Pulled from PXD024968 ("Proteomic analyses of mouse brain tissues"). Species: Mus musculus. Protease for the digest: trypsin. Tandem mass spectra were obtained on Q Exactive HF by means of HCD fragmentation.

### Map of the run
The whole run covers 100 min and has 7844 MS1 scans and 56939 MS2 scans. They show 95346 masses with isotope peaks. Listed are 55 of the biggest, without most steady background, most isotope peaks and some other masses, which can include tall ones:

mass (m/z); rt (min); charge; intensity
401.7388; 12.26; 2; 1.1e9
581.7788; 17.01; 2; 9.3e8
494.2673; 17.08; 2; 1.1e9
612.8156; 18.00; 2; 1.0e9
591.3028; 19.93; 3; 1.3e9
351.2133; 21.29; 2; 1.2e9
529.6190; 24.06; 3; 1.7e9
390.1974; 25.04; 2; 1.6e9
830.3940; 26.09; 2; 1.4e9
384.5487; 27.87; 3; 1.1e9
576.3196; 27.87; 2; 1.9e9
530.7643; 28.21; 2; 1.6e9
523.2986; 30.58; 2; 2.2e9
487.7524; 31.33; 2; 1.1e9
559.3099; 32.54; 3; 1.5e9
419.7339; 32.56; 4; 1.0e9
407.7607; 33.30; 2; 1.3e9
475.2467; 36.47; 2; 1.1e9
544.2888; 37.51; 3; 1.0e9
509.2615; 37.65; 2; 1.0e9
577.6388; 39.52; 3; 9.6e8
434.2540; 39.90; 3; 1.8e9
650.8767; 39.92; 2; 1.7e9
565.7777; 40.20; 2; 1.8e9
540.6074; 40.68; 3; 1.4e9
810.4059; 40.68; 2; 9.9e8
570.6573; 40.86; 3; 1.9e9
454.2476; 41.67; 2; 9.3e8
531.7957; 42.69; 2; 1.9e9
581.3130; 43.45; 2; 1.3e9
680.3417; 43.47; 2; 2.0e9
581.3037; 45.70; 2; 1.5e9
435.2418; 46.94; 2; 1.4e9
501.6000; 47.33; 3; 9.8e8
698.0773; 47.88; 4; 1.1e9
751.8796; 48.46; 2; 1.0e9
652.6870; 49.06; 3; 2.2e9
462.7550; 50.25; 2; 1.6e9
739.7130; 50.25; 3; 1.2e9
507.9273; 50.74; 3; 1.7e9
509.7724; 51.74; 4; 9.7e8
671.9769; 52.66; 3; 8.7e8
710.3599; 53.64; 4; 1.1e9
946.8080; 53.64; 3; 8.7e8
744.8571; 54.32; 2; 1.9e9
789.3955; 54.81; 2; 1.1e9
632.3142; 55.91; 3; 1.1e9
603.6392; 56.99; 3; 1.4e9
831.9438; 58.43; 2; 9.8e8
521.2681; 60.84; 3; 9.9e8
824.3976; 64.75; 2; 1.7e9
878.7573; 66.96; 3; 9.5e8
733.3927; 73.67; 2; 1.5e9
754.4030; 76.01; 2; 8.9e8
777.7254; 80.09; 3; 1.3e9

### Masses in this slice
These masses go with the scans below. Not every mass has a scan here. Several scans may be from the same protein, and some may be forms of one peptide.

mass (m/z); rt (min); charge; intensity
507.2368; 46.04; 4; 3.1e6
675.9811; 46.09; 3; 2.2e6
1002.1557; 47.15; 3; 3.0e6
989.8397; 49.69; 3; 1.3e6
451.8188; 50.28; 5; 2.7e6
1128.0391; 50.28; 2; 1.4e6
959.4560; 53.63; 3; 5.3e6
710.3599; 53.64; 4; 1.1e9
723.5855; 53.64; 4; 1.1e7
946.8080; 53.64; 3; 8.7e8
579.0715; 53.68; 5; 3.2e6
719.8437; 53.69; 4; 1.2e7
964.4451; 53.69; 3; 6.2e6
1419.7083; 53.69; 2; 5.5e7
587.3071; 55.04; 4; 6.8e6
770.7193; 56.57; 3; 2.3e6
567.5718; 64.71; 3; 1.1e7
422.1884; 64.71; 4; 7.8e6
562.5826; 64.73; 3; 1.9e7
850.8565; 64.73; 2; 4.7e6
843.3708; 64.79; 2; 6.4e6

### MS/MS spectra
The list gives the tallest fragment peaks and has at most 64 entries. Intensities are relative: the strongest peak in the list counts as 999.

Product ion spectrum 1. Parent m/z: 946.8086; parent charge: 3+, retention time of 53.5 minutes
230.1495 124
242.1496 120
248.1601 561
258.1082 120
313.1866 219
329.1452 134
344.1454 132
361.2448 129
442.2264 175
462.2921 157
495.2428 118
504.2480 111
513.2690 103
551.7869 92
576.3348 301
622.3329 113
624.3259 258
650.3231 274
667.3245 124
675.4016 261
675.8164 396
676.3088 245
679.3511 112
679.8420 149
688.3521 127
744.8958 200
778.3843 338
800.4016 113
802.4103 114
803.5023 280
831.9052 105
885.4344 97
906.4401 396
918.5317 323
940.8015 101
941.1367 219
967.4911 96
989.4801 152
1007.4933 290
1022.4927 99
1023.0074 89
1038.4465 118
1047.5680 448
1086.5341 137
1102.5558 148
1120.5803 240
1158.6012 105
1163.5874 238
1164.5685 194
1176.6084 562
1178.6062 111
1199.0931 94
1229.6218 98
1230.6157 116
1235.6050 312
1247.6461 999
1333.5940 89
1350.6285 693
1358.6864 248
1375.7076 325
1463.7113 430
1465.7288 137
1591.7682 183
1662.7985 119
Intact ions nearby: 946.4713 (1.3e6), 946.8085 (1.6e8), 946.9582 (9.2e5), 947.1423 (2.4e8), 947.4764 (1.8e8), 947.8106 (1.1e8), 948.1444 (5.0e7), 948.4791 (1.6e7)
Assignment: ALQEAHQQTLDDLQAEEDKVNTLTK (confidence 0.99)
Protein: Myosin-4 (Myh4, Q5SX39) (or a close relative)
Ion assignments: 1247.65: y_11, 1350.63: b_12, 1176.61: y_10, 248.16: y_2, 1047.57: y_9, 1463.71: b_13, 675.82: b_12²⁺, 906.44: b_8, 778.38: b_7, 1375.71: y_12, 918.53: y_8, 1235.61: b_11, 576.33: y_5, 1007.49: b_9, 803.50: y_7, 650.32: b_6, 675.40: y_6, 624.33: y_11²⁺, 1358.69: y_12-NH3, 1120.58: b_10, 1163.59: y_20²⁺, 941.14: p-NH3³⁺, 313.19: b_3, 744.90: y_13²⁺, 1591.77: b_14, 442.23: b_4, 462.29: y_4, 989.48: b_9-H2O, 679.84: y_12-NH3²⁺, 1102.56: b_10-H2O, 1086.53: y_19-NH3²⁺, 329.15: int QEA, 344.15: int LDD, 361.24: y_3, 688.35: y_12²⁺, 230.15: y_2-H2O, 242.15: int LQ, 258.11: int QE, 1662.80: b_15, 495.24: b_9-H2O²⁺, 1230.62: y_11-NH3, 802.41: y_14²⁺, 622.33: a_6, 679.35: y_12-H2O²⁺, 504.25: b_9²⁺, 1158.60: y_10-H2O, 831.91: b_15²⁺, 513.27: b_5, 940.80: p-H2O³⁺, 885.43: y_23³⁺, 1199.09: y_21²⁺, 551.79: b_10-H2O²⁺, 1333.59: b_12-NH3

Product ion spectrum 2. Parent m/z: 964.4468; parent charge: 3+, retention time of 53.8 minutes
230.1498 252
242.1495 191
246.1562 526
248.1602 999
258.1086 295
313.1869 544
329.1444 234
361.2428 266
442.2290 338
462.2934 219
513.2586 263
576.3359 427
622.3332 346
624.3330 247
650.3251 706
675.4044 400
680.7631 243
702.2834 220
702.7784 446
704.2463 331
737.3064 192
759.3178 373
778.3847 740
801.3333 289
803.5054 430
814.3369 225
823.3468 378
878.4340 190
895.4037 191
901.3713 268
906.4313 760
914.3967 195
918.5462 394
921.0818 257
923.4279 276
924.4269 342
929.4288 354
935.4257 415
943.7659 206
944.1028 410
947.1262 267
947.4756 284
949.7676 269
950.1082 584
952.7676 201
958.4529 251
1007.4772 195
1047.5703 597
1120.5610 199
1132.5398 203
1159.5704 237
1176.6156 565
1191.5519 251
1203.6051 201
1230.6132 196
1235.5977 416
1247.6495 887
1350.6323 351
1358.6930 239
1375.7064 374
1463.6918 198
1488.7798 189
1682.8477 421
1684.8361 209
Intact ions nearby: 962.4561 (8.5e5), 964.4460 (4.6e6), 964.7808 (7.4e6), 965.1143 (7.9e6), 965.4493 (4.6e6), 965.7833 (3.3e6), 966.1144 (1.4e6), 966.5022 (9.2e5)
Compared with scan 1, this peptide measures about 52.91 Da heavier. Shared peaks include that scan's y_5, y_6, y_7, y_9, y_10, y_11, y_11²⁺ and y_12. Moved by the same mass, divided by the ion's charge: that scan's b_12²⁺ to 702.28.
Assignment: ALQEAHQQTLDDLQAEEDKVNTLTK + an iron(III) ion in place of three protons (+52.911 Da) (site open) (confidence 0.90)
Protein: Myosin-4 (Myh4, Q5SX39) (or a close relative)
Ion assignments: 248.16: y_2, 1247.65: y_11, 906.43: b_8, 778.38: b_7, 650.33: b_6, 1047.57: y_9, 1176.62: y_10, 313.19: b_3, 803.51: y_7, 576.34: y_5, 675.40: y_6, 1375.71: y_12, 622.33: a_6, 442.23: b_4, 258.11: int QE, 361.24: y_3, 513.26: b_5, 230.15: y_2-H2O, 958.45: p-H2O³⁺, 624.33: y_11²⁺, 1358.69: y_12-NH3, 1159.57: y_10-NH3, 329.14: int QEA, 814.34: b_14-NH3²⁺, 702.28: b_12²⁺, 462.29: y_4, 1120.56: b_10, 1230.61: y_11-NH3, 1007.48: b_9, 242.15: int LQ, 1488.78: y_13

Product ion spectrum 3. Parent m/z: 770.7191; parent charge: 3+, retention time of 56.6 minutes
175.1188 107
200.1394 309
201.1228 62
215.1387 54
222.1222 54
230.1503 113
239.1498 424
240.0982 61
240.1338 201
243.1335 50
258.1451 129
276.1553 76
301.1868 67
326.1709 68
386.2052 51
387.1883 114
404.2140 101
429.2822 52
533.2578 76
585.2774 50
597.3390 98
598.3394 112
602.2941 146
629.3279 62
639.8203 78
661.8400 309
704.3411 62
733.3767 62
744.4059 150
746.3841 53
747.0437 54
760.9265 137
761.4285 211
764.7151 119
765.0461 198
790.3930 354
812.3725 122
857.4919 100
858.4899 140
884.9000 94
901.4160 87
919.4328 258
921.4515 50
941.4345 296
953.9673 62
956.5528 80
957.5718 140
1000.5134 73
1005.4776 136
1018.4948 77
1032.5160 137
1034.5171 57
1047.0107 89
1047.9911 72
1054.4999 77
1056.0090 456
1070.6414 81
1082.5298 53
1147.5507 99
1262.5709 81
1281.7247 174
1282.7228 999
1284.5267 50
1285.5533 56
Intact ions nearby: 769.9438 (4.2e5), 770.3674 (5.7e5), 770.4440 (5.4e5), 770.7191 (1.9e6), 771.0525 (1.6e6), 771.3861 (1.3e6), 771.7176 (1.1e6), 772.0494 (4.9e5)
Assignment: AKTKLEQQVDDLEGSLEQEK, carrying a sodium ion in place of a proton (+21.982 Da) at an undetermined site (confidence 0.90)
Protein: Myosin-4 (Myh4, Q5SX39) (or a close relative)
Ion assignments: 1056.01: y_18²⁺, 790.39: y_7, 200.14: b_2, 941.43: y_16²⁺, 919.43: y_8, 765.05: p-NH3³⁺, 1032.52: y_9, 1005.48: y_17²⁺, 258.15: y_2-H2O, 764.72: p-H2O³⁺, 387.19: y_3-NH3, 230.15: int KT, 404.21: y_3, 884.90: y_15²⁺, 1047.01: y_18-H2O²⁺, 901.42: y_8-H2O, 639.82: b_11²⁺, 533.26: y_4, 276.16: y_2, 301.19: b_3, 201.12: int SL, 953.97: b_17²⁺, 733.38: y_6, 704.34: y_18³⁺, 747.04: y_19³⁺, 215.14: int LE-CO, 1082.53: b_19²⁺, 429.28: b_4, 386.21: y_3-H2O, 585.28: y_10²⁺, 243.13: int LE

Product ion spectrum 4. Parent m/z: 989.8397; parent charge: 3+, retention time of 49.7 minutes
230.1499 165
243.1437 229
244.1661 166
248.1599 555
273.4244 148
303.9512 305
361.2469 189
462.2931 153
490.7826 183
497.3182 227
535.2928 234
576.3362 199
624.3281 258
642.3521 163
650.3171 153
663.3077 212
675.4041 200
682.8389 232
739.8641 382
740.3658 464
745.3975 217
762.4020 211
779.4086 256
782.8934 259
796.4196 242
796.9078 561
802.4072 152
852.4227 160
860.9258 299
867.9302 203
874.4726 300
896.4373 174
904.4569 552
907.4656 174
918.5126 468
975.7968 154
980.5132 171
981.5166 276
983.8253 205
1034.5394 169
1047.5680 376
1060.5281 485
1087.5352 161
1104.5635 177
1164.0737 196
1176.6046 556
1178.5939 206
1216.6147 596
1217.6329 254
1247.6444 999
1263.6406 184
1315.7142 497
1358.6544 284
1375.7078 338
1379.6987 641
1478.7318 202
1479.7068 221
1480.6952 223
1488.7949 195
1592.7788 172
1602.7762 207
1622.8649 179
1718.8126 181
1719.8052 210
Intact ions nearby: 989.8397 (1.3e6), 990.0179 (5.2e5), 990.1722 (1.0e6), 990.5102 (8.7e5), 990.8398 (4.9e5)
Against scan 1, this peptide measures about 129.09 Da heavier. The peaks in common include scan 1's y_6, y_8, y_9, y_10, y_11, y_11²⁺, y_12 and y_14²⁺. Moved by the same mass, divided by the ion's charge: that scan's b_5 to 642.35 (b_6 here), b_6 to 779.41 (b_7 here), b_7 to 907.47 (b_8 here), b_12 to 1479.71 (b_13 here), b_12²⁺ to 740.37 (b_13²⁺ here).
Assignment: KALQ[Deamidated]EAHQQTLDDLQAEEDKVNTLTK (confidence 0.90)
Protein: Myosin-4 (Myh4, Q5SX39) (or a close relative)
Ion assignments: 1247.64: y_11, 796.91: b_14²⁺, 1176.60: y_10, 248.16: y_2, 918.51: y_8, 740.37: b_13²⁺, 1047.57: y_9, 1375.71: y_12, 860.93: b_15²⁺, 1358.65: y_12-NH3, 624.33: y_11²⁺, 779.41: b_7, 682.84: b_12²⁺, 1479.71: b_13, 1719.81: y_15 isotope, 983.83: p-H2O³⁺, 675.40: y_6, 576.34: y_5, 1488.79: y_13, 361.25: y_3, 1263.64: y_22²⁺, 1718.81: y_15, 907.47: b_8, 896.44: b_16²⁺, 1592.78: b_14, 230.15: y_2-H2O, 642.35: b_6, 852.42: b_15-NH3²⁺, 462.29: y_4, 802.41: y_14²⁺

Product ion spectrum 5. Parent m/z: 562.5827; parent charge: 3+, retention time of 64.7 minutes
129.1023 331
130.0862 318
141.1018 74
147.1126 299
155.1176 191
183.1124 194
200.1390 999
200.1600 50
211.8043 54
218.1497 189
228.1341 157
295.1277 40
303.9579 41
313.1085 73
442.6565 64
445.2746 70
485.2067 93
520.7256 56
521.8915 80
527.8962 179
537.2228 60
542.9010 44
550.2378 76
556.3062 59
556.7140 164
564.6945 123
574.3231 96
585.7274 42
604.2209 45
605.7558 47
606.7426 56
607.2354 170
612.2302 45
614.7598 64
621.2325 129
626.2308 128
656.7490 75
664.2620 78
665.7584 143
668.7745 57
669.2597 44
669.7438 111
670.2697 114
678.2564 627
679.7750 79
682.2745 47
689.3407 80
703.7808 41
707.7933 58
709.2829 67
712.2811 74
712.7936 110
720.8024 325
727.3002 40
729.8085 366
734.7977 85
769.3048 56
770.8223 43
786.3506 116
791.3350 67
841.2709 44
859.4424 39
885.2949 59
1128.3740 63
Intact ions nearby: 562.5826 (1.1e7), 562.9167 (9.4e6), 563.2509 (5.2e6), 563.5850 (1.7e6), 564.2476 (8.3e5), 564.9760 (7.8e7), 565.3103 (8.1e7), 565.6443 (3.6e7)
Assignment: NLTEEMAGLDENIAK plus a calcium ion in place of two protons (+37.947 Da), site not determined (confidence 0.90)
Protein: Myosin-4 (Myh4, Q5SX39) (or a close relative)
Ion assignments: 200.14: a_2, 729.81: y_13²⁺, 129.10: y_1-H2O, 720.80: y_13-H2O²⁺, 130.09: y_1-NH3, 147.11: y_1, 218.15: y_2, 228.13: b_2, 786.35: y_14²⁺, 670.27: y_12-H2O²⁺, 574.32: y_5, 550.24: y_10²⁺, 445.27: y_4, 709.28: y_6-H2O, 614.76: y_11²⁺, 556.31: y_5-H2O, 605.76: y_11-H2O²⁺, 727.30: y_6

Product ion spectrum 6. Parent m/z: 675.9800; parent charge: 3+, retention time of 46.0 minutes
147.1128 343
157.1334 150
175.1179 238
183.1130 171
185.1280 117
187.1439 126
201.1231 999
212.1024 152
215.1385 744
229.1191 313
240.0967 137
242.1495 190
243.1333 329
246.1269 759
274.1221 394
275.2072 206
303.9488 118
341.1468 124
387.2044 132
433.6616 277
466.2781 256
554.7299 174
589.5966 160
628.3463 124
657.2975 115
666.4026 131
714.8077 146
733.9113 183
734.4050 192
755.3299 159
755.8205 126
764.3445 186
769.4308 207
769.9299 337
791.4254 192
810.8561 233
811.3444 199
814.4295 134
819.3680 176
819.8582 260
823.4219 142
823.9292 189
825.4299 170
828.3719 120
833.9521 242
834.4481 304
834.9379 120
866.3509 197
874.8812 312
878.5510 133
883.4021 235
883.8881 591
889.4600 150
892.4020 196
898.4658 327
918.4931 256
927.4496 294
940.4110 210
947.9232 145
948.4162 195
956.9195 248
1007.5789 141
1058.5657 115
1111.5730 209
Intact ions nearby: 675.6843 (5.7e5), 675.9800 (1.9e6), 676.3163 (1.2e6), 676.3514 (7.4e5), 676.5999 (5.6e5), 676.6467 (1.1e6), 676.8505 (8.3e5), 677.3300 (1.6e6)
Assignment: LEQQVDDLEGSLEQEKK with a calcium ion in place of two protons (+37.947 Da); the site is not settled (confidence 0.90)
Protein: Myosin-4 (Myh4, Q5SX39) (or a close relative)
Ion assignments: 215.14: a_2, 883.89: y_15-NH3²⁺, 147.11: y_1, 243.13: b_2, 819.86: y_14-NH3²⁺, 918.49: y_8, 956.92: y_16²⁺, 883.40: y_15-H2O²⁺, 940.41: b_16²⁺, 275.21: y_2, 892.40: y_15²⁺, 948.42: y_16-NH3²⁺, 764.34: y_13²⁺, 819.37: y_14-H2O²⁺, 714.81: y_12²⁺, 947.92: y_16-H2O²⁺, 828.37: y_14²⁺, 657.30: y_11²⁺

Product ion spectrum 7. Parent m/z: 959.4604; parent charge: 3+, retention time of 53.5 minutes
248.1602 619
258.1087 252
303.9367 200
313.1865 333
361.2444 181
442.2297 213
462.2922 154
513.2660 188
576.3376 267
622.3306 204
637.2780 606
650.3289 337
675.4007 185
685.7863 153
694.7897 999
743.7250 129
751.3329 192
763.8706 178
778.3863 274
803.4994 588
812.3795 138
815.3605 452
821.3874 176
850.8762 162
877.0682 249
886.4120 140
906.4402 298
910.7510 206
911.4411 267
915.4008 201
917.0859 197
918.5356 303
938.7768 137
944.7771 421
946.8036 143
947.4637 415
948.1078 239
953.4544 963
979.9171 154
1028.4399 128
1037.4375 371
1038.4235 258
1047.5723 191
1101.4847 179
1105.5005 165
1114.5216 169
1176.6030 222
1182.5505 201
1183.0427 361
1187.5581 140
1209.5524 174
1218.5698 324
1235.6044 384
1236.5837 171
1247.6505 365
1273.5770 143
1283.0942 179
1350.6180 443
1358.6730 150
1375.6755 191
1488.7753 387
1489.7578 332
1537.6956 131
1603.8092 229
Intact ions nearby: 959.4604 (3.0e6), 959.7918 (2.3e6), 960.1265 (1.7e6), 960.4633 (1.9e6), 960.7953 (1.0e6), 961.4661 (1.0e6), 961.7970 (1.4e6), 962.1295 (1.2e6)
Against scan 1, this peptide measures about 37.96 Da heavier. Shared peaks include scan 1's y_4, y_5, y_6, y_7, y_8, y_9, y_10 and y_11. Moved by the same mass, divided by the ion's charge: scan 1's b_11 to 1273.58, b_12²⁺ to 694.79, b_15²⁺ to 850.88, y_20²⁺ to 1182.55.
Assignment: ALQEAHQQTLDDLQAEEDKVNTLTK, carrying a potassium ion in place of a proton (+37.956 Da) at an undetermined site (confidence 0.90)
Protein: Myosin-4 (Myh4, Q5SX39) (or a close relative)
Ion assignments: 694.79: b_12²⁺, 953.45: p-H2O³⁺, 248.16: y_2, 637.28: b_11²⁺, 803.50: y_7, 815.36: b_14²⁺, 1488.78: y_13, 1037.44: b_18²⁺, 1247.65: y_11, 1183.04: y_20²⁺ isotope, 650.33: b_6, 313.19: b_3, 918.54: y_8, 906.44: b_8, 778.39: b_7, 576.34: y_5, 258.11: int QE, 1603.81: y_14, 1176.60: y_10, 442.23: b_4, 622.33: a_6, 915.40: b_16²⁺, 1182.55: y_20²⁺, 751.33: b_13²⁺, 1047.57: y_9, 513.27: b_5, 675.40: y_6, 361.24: y_3, 1101.48: b_19²⁺, 1209.55: y_21-NH3²⁺, 1105.50: y_19-NH3²⁺, 850.88: b_15²⁺, 979.92: b_17²⁺, 462.29: y_4, 685.79: b_12-H2O²⁺, 1358.67: y_12-NH3, 1273.58: b_11, 1028.44: b_18-H2O²⁺

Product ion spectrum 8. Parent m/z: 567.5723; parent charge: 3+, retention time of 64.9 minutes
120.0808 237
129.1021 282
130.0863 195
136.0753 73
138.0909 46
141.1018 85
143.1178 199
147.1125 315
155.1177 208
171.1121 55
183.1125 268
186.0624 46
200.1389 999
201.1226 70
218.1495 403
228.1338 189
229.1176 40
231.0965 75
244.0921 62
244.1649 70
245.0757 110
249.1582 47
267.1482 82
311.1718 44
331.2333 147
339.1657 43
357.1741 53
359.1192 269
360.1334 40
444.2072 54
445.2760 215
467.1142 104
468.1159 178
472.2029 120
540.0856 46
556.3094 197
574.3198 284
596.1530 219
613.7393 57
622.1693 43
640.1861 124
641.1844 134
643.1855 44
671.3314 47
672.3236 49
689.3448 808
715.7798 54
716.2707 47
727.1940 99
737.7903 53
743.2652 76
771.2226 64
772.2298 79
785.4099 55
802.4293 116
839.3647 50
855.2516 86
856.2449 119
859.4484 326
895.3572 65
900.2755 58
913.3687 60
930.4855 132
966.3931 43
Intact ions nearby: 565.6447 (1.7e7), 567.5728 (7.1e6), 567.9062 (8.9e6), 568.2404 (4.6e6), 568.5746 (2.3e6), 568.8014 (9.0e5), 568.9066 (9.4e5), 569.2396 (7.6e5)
Relative to scan 5, this peptide measures about 14.97 Da heavier. Shared peaks include scan 5's b_2, y_1, y_2, y_4 and y_5.
Assignment: NLTEEMAGLDENIAK + an iron(III) ion in place of three protons (+52.911 Da) (site open) (confidence 0.90)
Protein: Myosin-4 (Myh4, Q5SX39) (or a close relative)
Ion assignments: 200.14: a_2, 689.34: y_6, 218.15: y_2, 859.45: y_8, 147.11: y_1, 574.32: y_5, 129.10: y_1-H2O, 359.12: int DEN, 445.28: y_4, 143.12: int GL-CO, 556.31: y_5-H2O, 130.09: y_1-NH3, 228.13: b_2, 331.23: y_3, 930.49: y_9, 472.20: int LDEN, 802.43: y_7, 245.08: int DE, 201.12: y_2-NH3, 771.22: b_6, 244.09: int EN, 785.41: y_7-NH3, 171.11: int GL, 357.17: int ENI, 672.32: y_6-NH3, 671.33: y_6-H2O, 311.17: b_3-H2O, 339.17: int ENI-H2O, 622.17: b_5-H2O, 229.12: int LD

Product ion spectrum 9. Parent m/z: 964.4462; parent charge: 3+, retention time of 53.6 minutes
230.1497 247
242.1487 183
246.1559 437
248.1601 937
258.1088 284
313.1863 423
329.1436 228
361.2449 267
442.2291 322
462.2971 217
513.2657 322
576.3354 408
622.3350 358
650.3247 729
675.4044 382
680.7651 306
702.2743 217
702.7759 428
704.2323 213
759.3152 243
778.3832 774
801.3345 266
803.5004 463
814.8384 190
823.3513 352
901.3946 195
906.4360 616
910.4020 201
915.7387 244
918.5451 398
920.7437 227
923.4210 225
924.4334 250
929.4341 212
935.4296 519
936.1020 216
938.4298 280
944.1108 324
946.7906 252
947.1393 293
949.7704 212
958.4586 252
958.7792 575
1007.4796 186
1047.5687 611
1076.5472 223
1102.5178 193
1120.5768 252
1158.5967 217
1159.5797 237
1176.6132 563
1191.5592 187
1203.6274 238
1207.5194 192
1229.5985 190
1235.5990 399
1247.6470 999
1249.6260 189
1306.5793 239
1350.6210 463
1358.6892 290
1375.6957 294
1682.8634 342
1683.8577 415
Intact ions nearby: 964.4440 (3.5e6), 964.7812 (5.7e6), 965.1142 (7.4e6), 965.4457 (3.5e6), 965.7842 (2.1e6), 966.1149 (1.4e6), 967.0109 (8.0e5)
The same precursor as scan 2 and at about the same time. Shared peaks include that scan's y_4, y_5, y_6, y_7, y_9, y_10, y_11 and y_12.
Assignment: ALQEAHQQTLDDLQAEEDKVNTLTK plus an iron(III) ion in place of three protons (+52.911 Da), site not determined (confidence 0.90)
Protein: Myosin-4 (Myh4, Q5SX39) (or a close relative)
Ion assignments: 1247.65: y_11, 248.16: y_2, 778.38: b_7, 650.32: b_6, 906.44: b_8, 1047.57: y_9, 958.78: p-NH3³⁺, 1176.61: y_10, 803.50: y_7, 313.19: b_3, 576.34: y_5, 675.40: y_6, 622.34: a_6, 442.23: b_4, 513.27: b_5, 1375.70: y_12, 1358.69: y_12-NH3, 258.11: int QE, 361.24: y_3, 1120.58: b_10, 230.15: y_2-H2O, 1159.58: y_10-NH3, 329.14: int QEA, 462.30: y_4, 1158.60: y_10-H2O, 702.27: b_12²⁺, 1007.48: b_9, 242.15: int LQ

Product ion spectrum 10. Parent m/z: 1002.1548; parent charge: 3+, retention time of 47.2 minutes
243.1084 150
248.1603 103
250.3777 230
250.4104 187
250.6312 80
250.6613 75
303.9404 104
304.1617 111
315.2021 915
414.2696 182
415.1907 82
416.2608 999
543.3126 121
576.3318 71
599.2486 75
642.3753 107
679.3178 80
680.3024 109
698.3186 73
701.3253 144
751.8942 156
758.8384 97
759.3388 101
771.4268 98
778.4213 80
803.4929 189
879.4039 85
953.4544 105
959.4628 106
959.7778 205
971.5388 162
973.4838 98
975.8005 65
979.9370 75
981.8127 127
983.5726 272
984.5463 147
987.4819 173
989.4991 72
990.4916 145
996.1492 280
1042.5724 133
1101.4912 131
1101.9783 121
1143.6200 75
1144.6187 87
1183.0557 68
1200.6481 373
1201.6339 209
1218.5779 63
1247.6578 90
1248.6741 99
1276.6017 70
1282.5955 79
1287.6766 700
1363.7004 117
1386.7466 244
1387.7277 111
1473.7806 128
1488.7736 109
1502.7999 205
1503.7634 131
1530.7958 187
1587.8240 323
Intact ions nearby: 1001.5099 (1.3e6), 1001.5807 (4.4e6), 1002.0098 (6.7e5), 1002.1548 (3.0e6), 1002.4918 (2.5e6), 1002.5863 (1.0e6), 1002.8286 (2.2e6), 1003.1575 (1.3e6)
Assignment: KALQEAHQQTLDDLQAEEDKVNTLTK, carrying a calcium ion in place of two protons (+37.947 Da) at an undetermined site (confidence 0.40)
Protein: Myosin-4 (Myh4, Q5SX39) (or a close relative), if the peptide is right
Ion assignments: 996.15: p-H2O³⁺, 803.49: y_7, 701.33: b_12²⁺, 1101.49: b_19²⁺, 1488.77: y_13, 959.46: y_25³⁺, 248.16: y_2, 759.34: b_13²⁺ isotope, 1248.67: b_11, 758.84: b_13²⁺, 1247.66: y_11, 879.40: b_15²⁺, 778.42: b_7, 1282.60: y_22²⁺, 576.33: y_5

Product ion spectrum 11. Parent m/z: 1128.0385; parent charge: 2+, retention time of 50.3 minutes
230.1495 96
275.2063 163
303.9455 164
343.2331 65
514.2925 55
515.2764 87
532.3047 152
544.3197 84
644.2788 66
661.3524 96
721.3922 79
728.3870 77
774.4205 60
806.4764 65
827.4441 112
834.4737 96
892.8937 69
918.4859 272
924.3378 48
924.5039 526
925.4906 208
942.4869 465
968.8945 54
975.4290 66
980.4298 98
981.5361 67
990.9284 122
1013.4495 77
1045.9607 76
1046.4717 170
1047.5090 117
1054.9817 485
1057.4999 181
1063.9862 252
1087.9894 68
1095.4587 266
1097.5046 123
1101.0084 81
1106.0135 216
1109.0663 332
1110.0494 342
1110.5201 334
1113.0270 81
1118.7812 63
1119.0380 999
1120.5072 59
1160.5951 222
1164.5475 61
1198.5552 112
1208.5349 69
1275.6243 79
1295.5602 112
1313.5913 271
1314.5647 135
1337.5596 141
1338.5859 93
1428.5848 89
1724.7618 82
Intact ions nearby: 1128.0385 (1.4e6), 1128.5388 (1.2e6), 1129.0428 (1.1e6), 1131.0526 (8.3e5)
Relative to scan 6, this peptide measures about 229.14 Da heavier. Shared peaks include scan 6's y_2 and y_8. Shifted by that mass, divided by the ion's charge: that scan's b_16²⁺ to 1054.98 (b_18²⁺ here).
Assignment: TKLEQQVDDLEGSLEQEKK plus a calcium ion in place of two protons (+37.947 Da), site not determined (confidence 0.90)
Protein: Myosin-4 (Myh4, Q5SX39) (or a close relative)
Ion assignments: 1119.04: p-H2O²⁺, 1054.98: b_18²⁺, 942.49: b_8, 918.49: y_8, 1313.59: y_11, 1095.46: b_9, 1160.60: y_10, 1046.47: b_18-NH3²⁺, 275.21: y_2, 532.30: y_4, 990.93: b_17²⁺, 1295.56: y_11-H2O, 661.35: y_5, 230.15: b_2, 515.28: y_4-NH3, 728.39: b_6, 1013.45: y_17²⁺, 1045.96: b_18-H2O²⁺, 1208.53: b_10, 343.23: b_3, 774.42: y_6, 514.29: y_4-H2O

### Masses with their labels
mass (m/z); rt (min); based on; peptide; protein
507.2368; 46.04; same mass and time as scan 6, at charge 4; LEQQVDDLEGSLEQEKK, carrying a calcium ion in place of two protons (+37.947 Da) at an undetermined site; Myh4 (or a close relative)
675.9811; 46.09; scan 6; LEQQVDDLEGSLEQEKK and a calcium ion in place of two protons (+37.947 Da), position not fixed by the fragments; Myh4 (or a close relative)
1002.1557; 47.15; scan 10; KALQEAHQQTLDDLQAEEDKVNTLTK + a calcium ion in place of two protons (+37.947 Da) (site open) (only a guess); Myh4 (or a close relative), if the peptide is right
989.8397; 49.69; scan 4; KALQ[Deamidated]EAHQQTLDDLQAEEDKVNTLTK; Myh4 (or a close relative)
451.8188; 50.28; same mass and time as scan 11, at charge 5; TKLEQQVDDLEGSLEQEKK, carrying a calcium ion in place of two protons (+37.947 Da) at an undetermined site; Myh4 (or a close relative)
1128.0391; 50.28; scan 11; TKLEQQVDDLEGSLEQEKK with a calcium ion in place of two protons (+37.947 Da) (unlocalised); Myh4 (or a close relative)
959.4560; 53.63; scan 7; ALQEAHQQTLDDLQAEEDKVNTLTK, carrying a potassium ion in place of a proton (+37.956 Da) at an undetermined site; Myh4 (or a close relative)
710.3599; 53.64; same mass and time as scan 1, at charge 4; ALQEAHQQTLDDLQAEEDKVNTLTK; Myh4 (or a close relative)
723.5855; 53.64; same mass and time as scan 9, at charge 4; ALQEAHQQTLDDLQAEEDKVNTLTK plus an iron(III) ion in place of three protons (+52.911 Da), site not determined; Myh4 (or a close relative)
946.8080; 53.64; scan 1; ALQEAHQQTLDDLQAEEDKVNTLTK; Myh4 (or a close relative)
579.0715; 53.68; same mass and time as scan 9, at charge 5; ALQEAHQQTLDDLQAEEDKVNTLTK, carrying an iron(III) ion in place of three protons (+52.911 Da) at an undetermined site; Myh4 (or a close relative)
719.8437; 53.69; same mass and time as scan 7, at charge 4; ALQEAHQQTLDDLQAEEDKVNTLTK plus a potassium ion in place of a proton (+37.956 Da), site not determined; Myh4 (or a close relative)
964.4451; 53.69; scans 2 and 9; ALQEAHQQTLDDLQAEEDKVNTLTK, carrying an iron(III) ion in place of three protons (+52.911 Da) at an undetermined site; Myh4 (or a close relative)
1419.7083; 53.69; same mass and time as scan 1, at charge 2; ALQEAHQQTLDDLQAEEDKVNTLTK; Myh4 (or a close relative)
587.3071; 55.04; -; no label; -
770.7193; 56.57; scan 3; AKTKLEQQVDDLEGSLEQEK, carrying a sodium ion in place of a proton (+21.982 Da) at an undetermined site; Myh4 (or a close relative)
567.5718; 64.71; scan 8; NLTEEMAGLDENIAK + an iron(III) ion in place of three protons (+52.911 Da) (site open); Myh4 (or a close relative)
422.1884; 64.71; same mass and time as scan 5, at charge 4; NLTEEMAGLDENIAK, carrying a calcium ion in place of two protons (+37.947 Da) at an undetermined site; Myh4 (or a close relative)
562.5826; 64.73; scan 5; NLTEEMAGLDENIAK and a calcium ion in place of two protons (+37.947 Da), position not fixed by the fragments; Myh4 (or a close relative)
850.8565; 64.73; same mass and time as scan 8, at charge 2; NLTEEMAGLDENIAK + an iron(III) ion in place of three protons (+52.911 Da) (site open); Myh4 (or a close relative)
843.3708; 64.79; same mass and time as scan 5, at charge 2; NLTEEMAGLDENIAK and a calcium ion in place of two protons (+37.947 Da), position not fixed by the fragments; Myh4 (or a close relative)

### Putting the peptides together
- Scans 1, 2, 3, 4, 5, 6, 7, 8, 9 and 11: 6 peptides of Myosin-4 (Myh4, Q5SX39). These scans cover residues 981-995 and 1001-1047 of its 1939 residues. Each could also come from a close relative. Scan 10 may belong here too.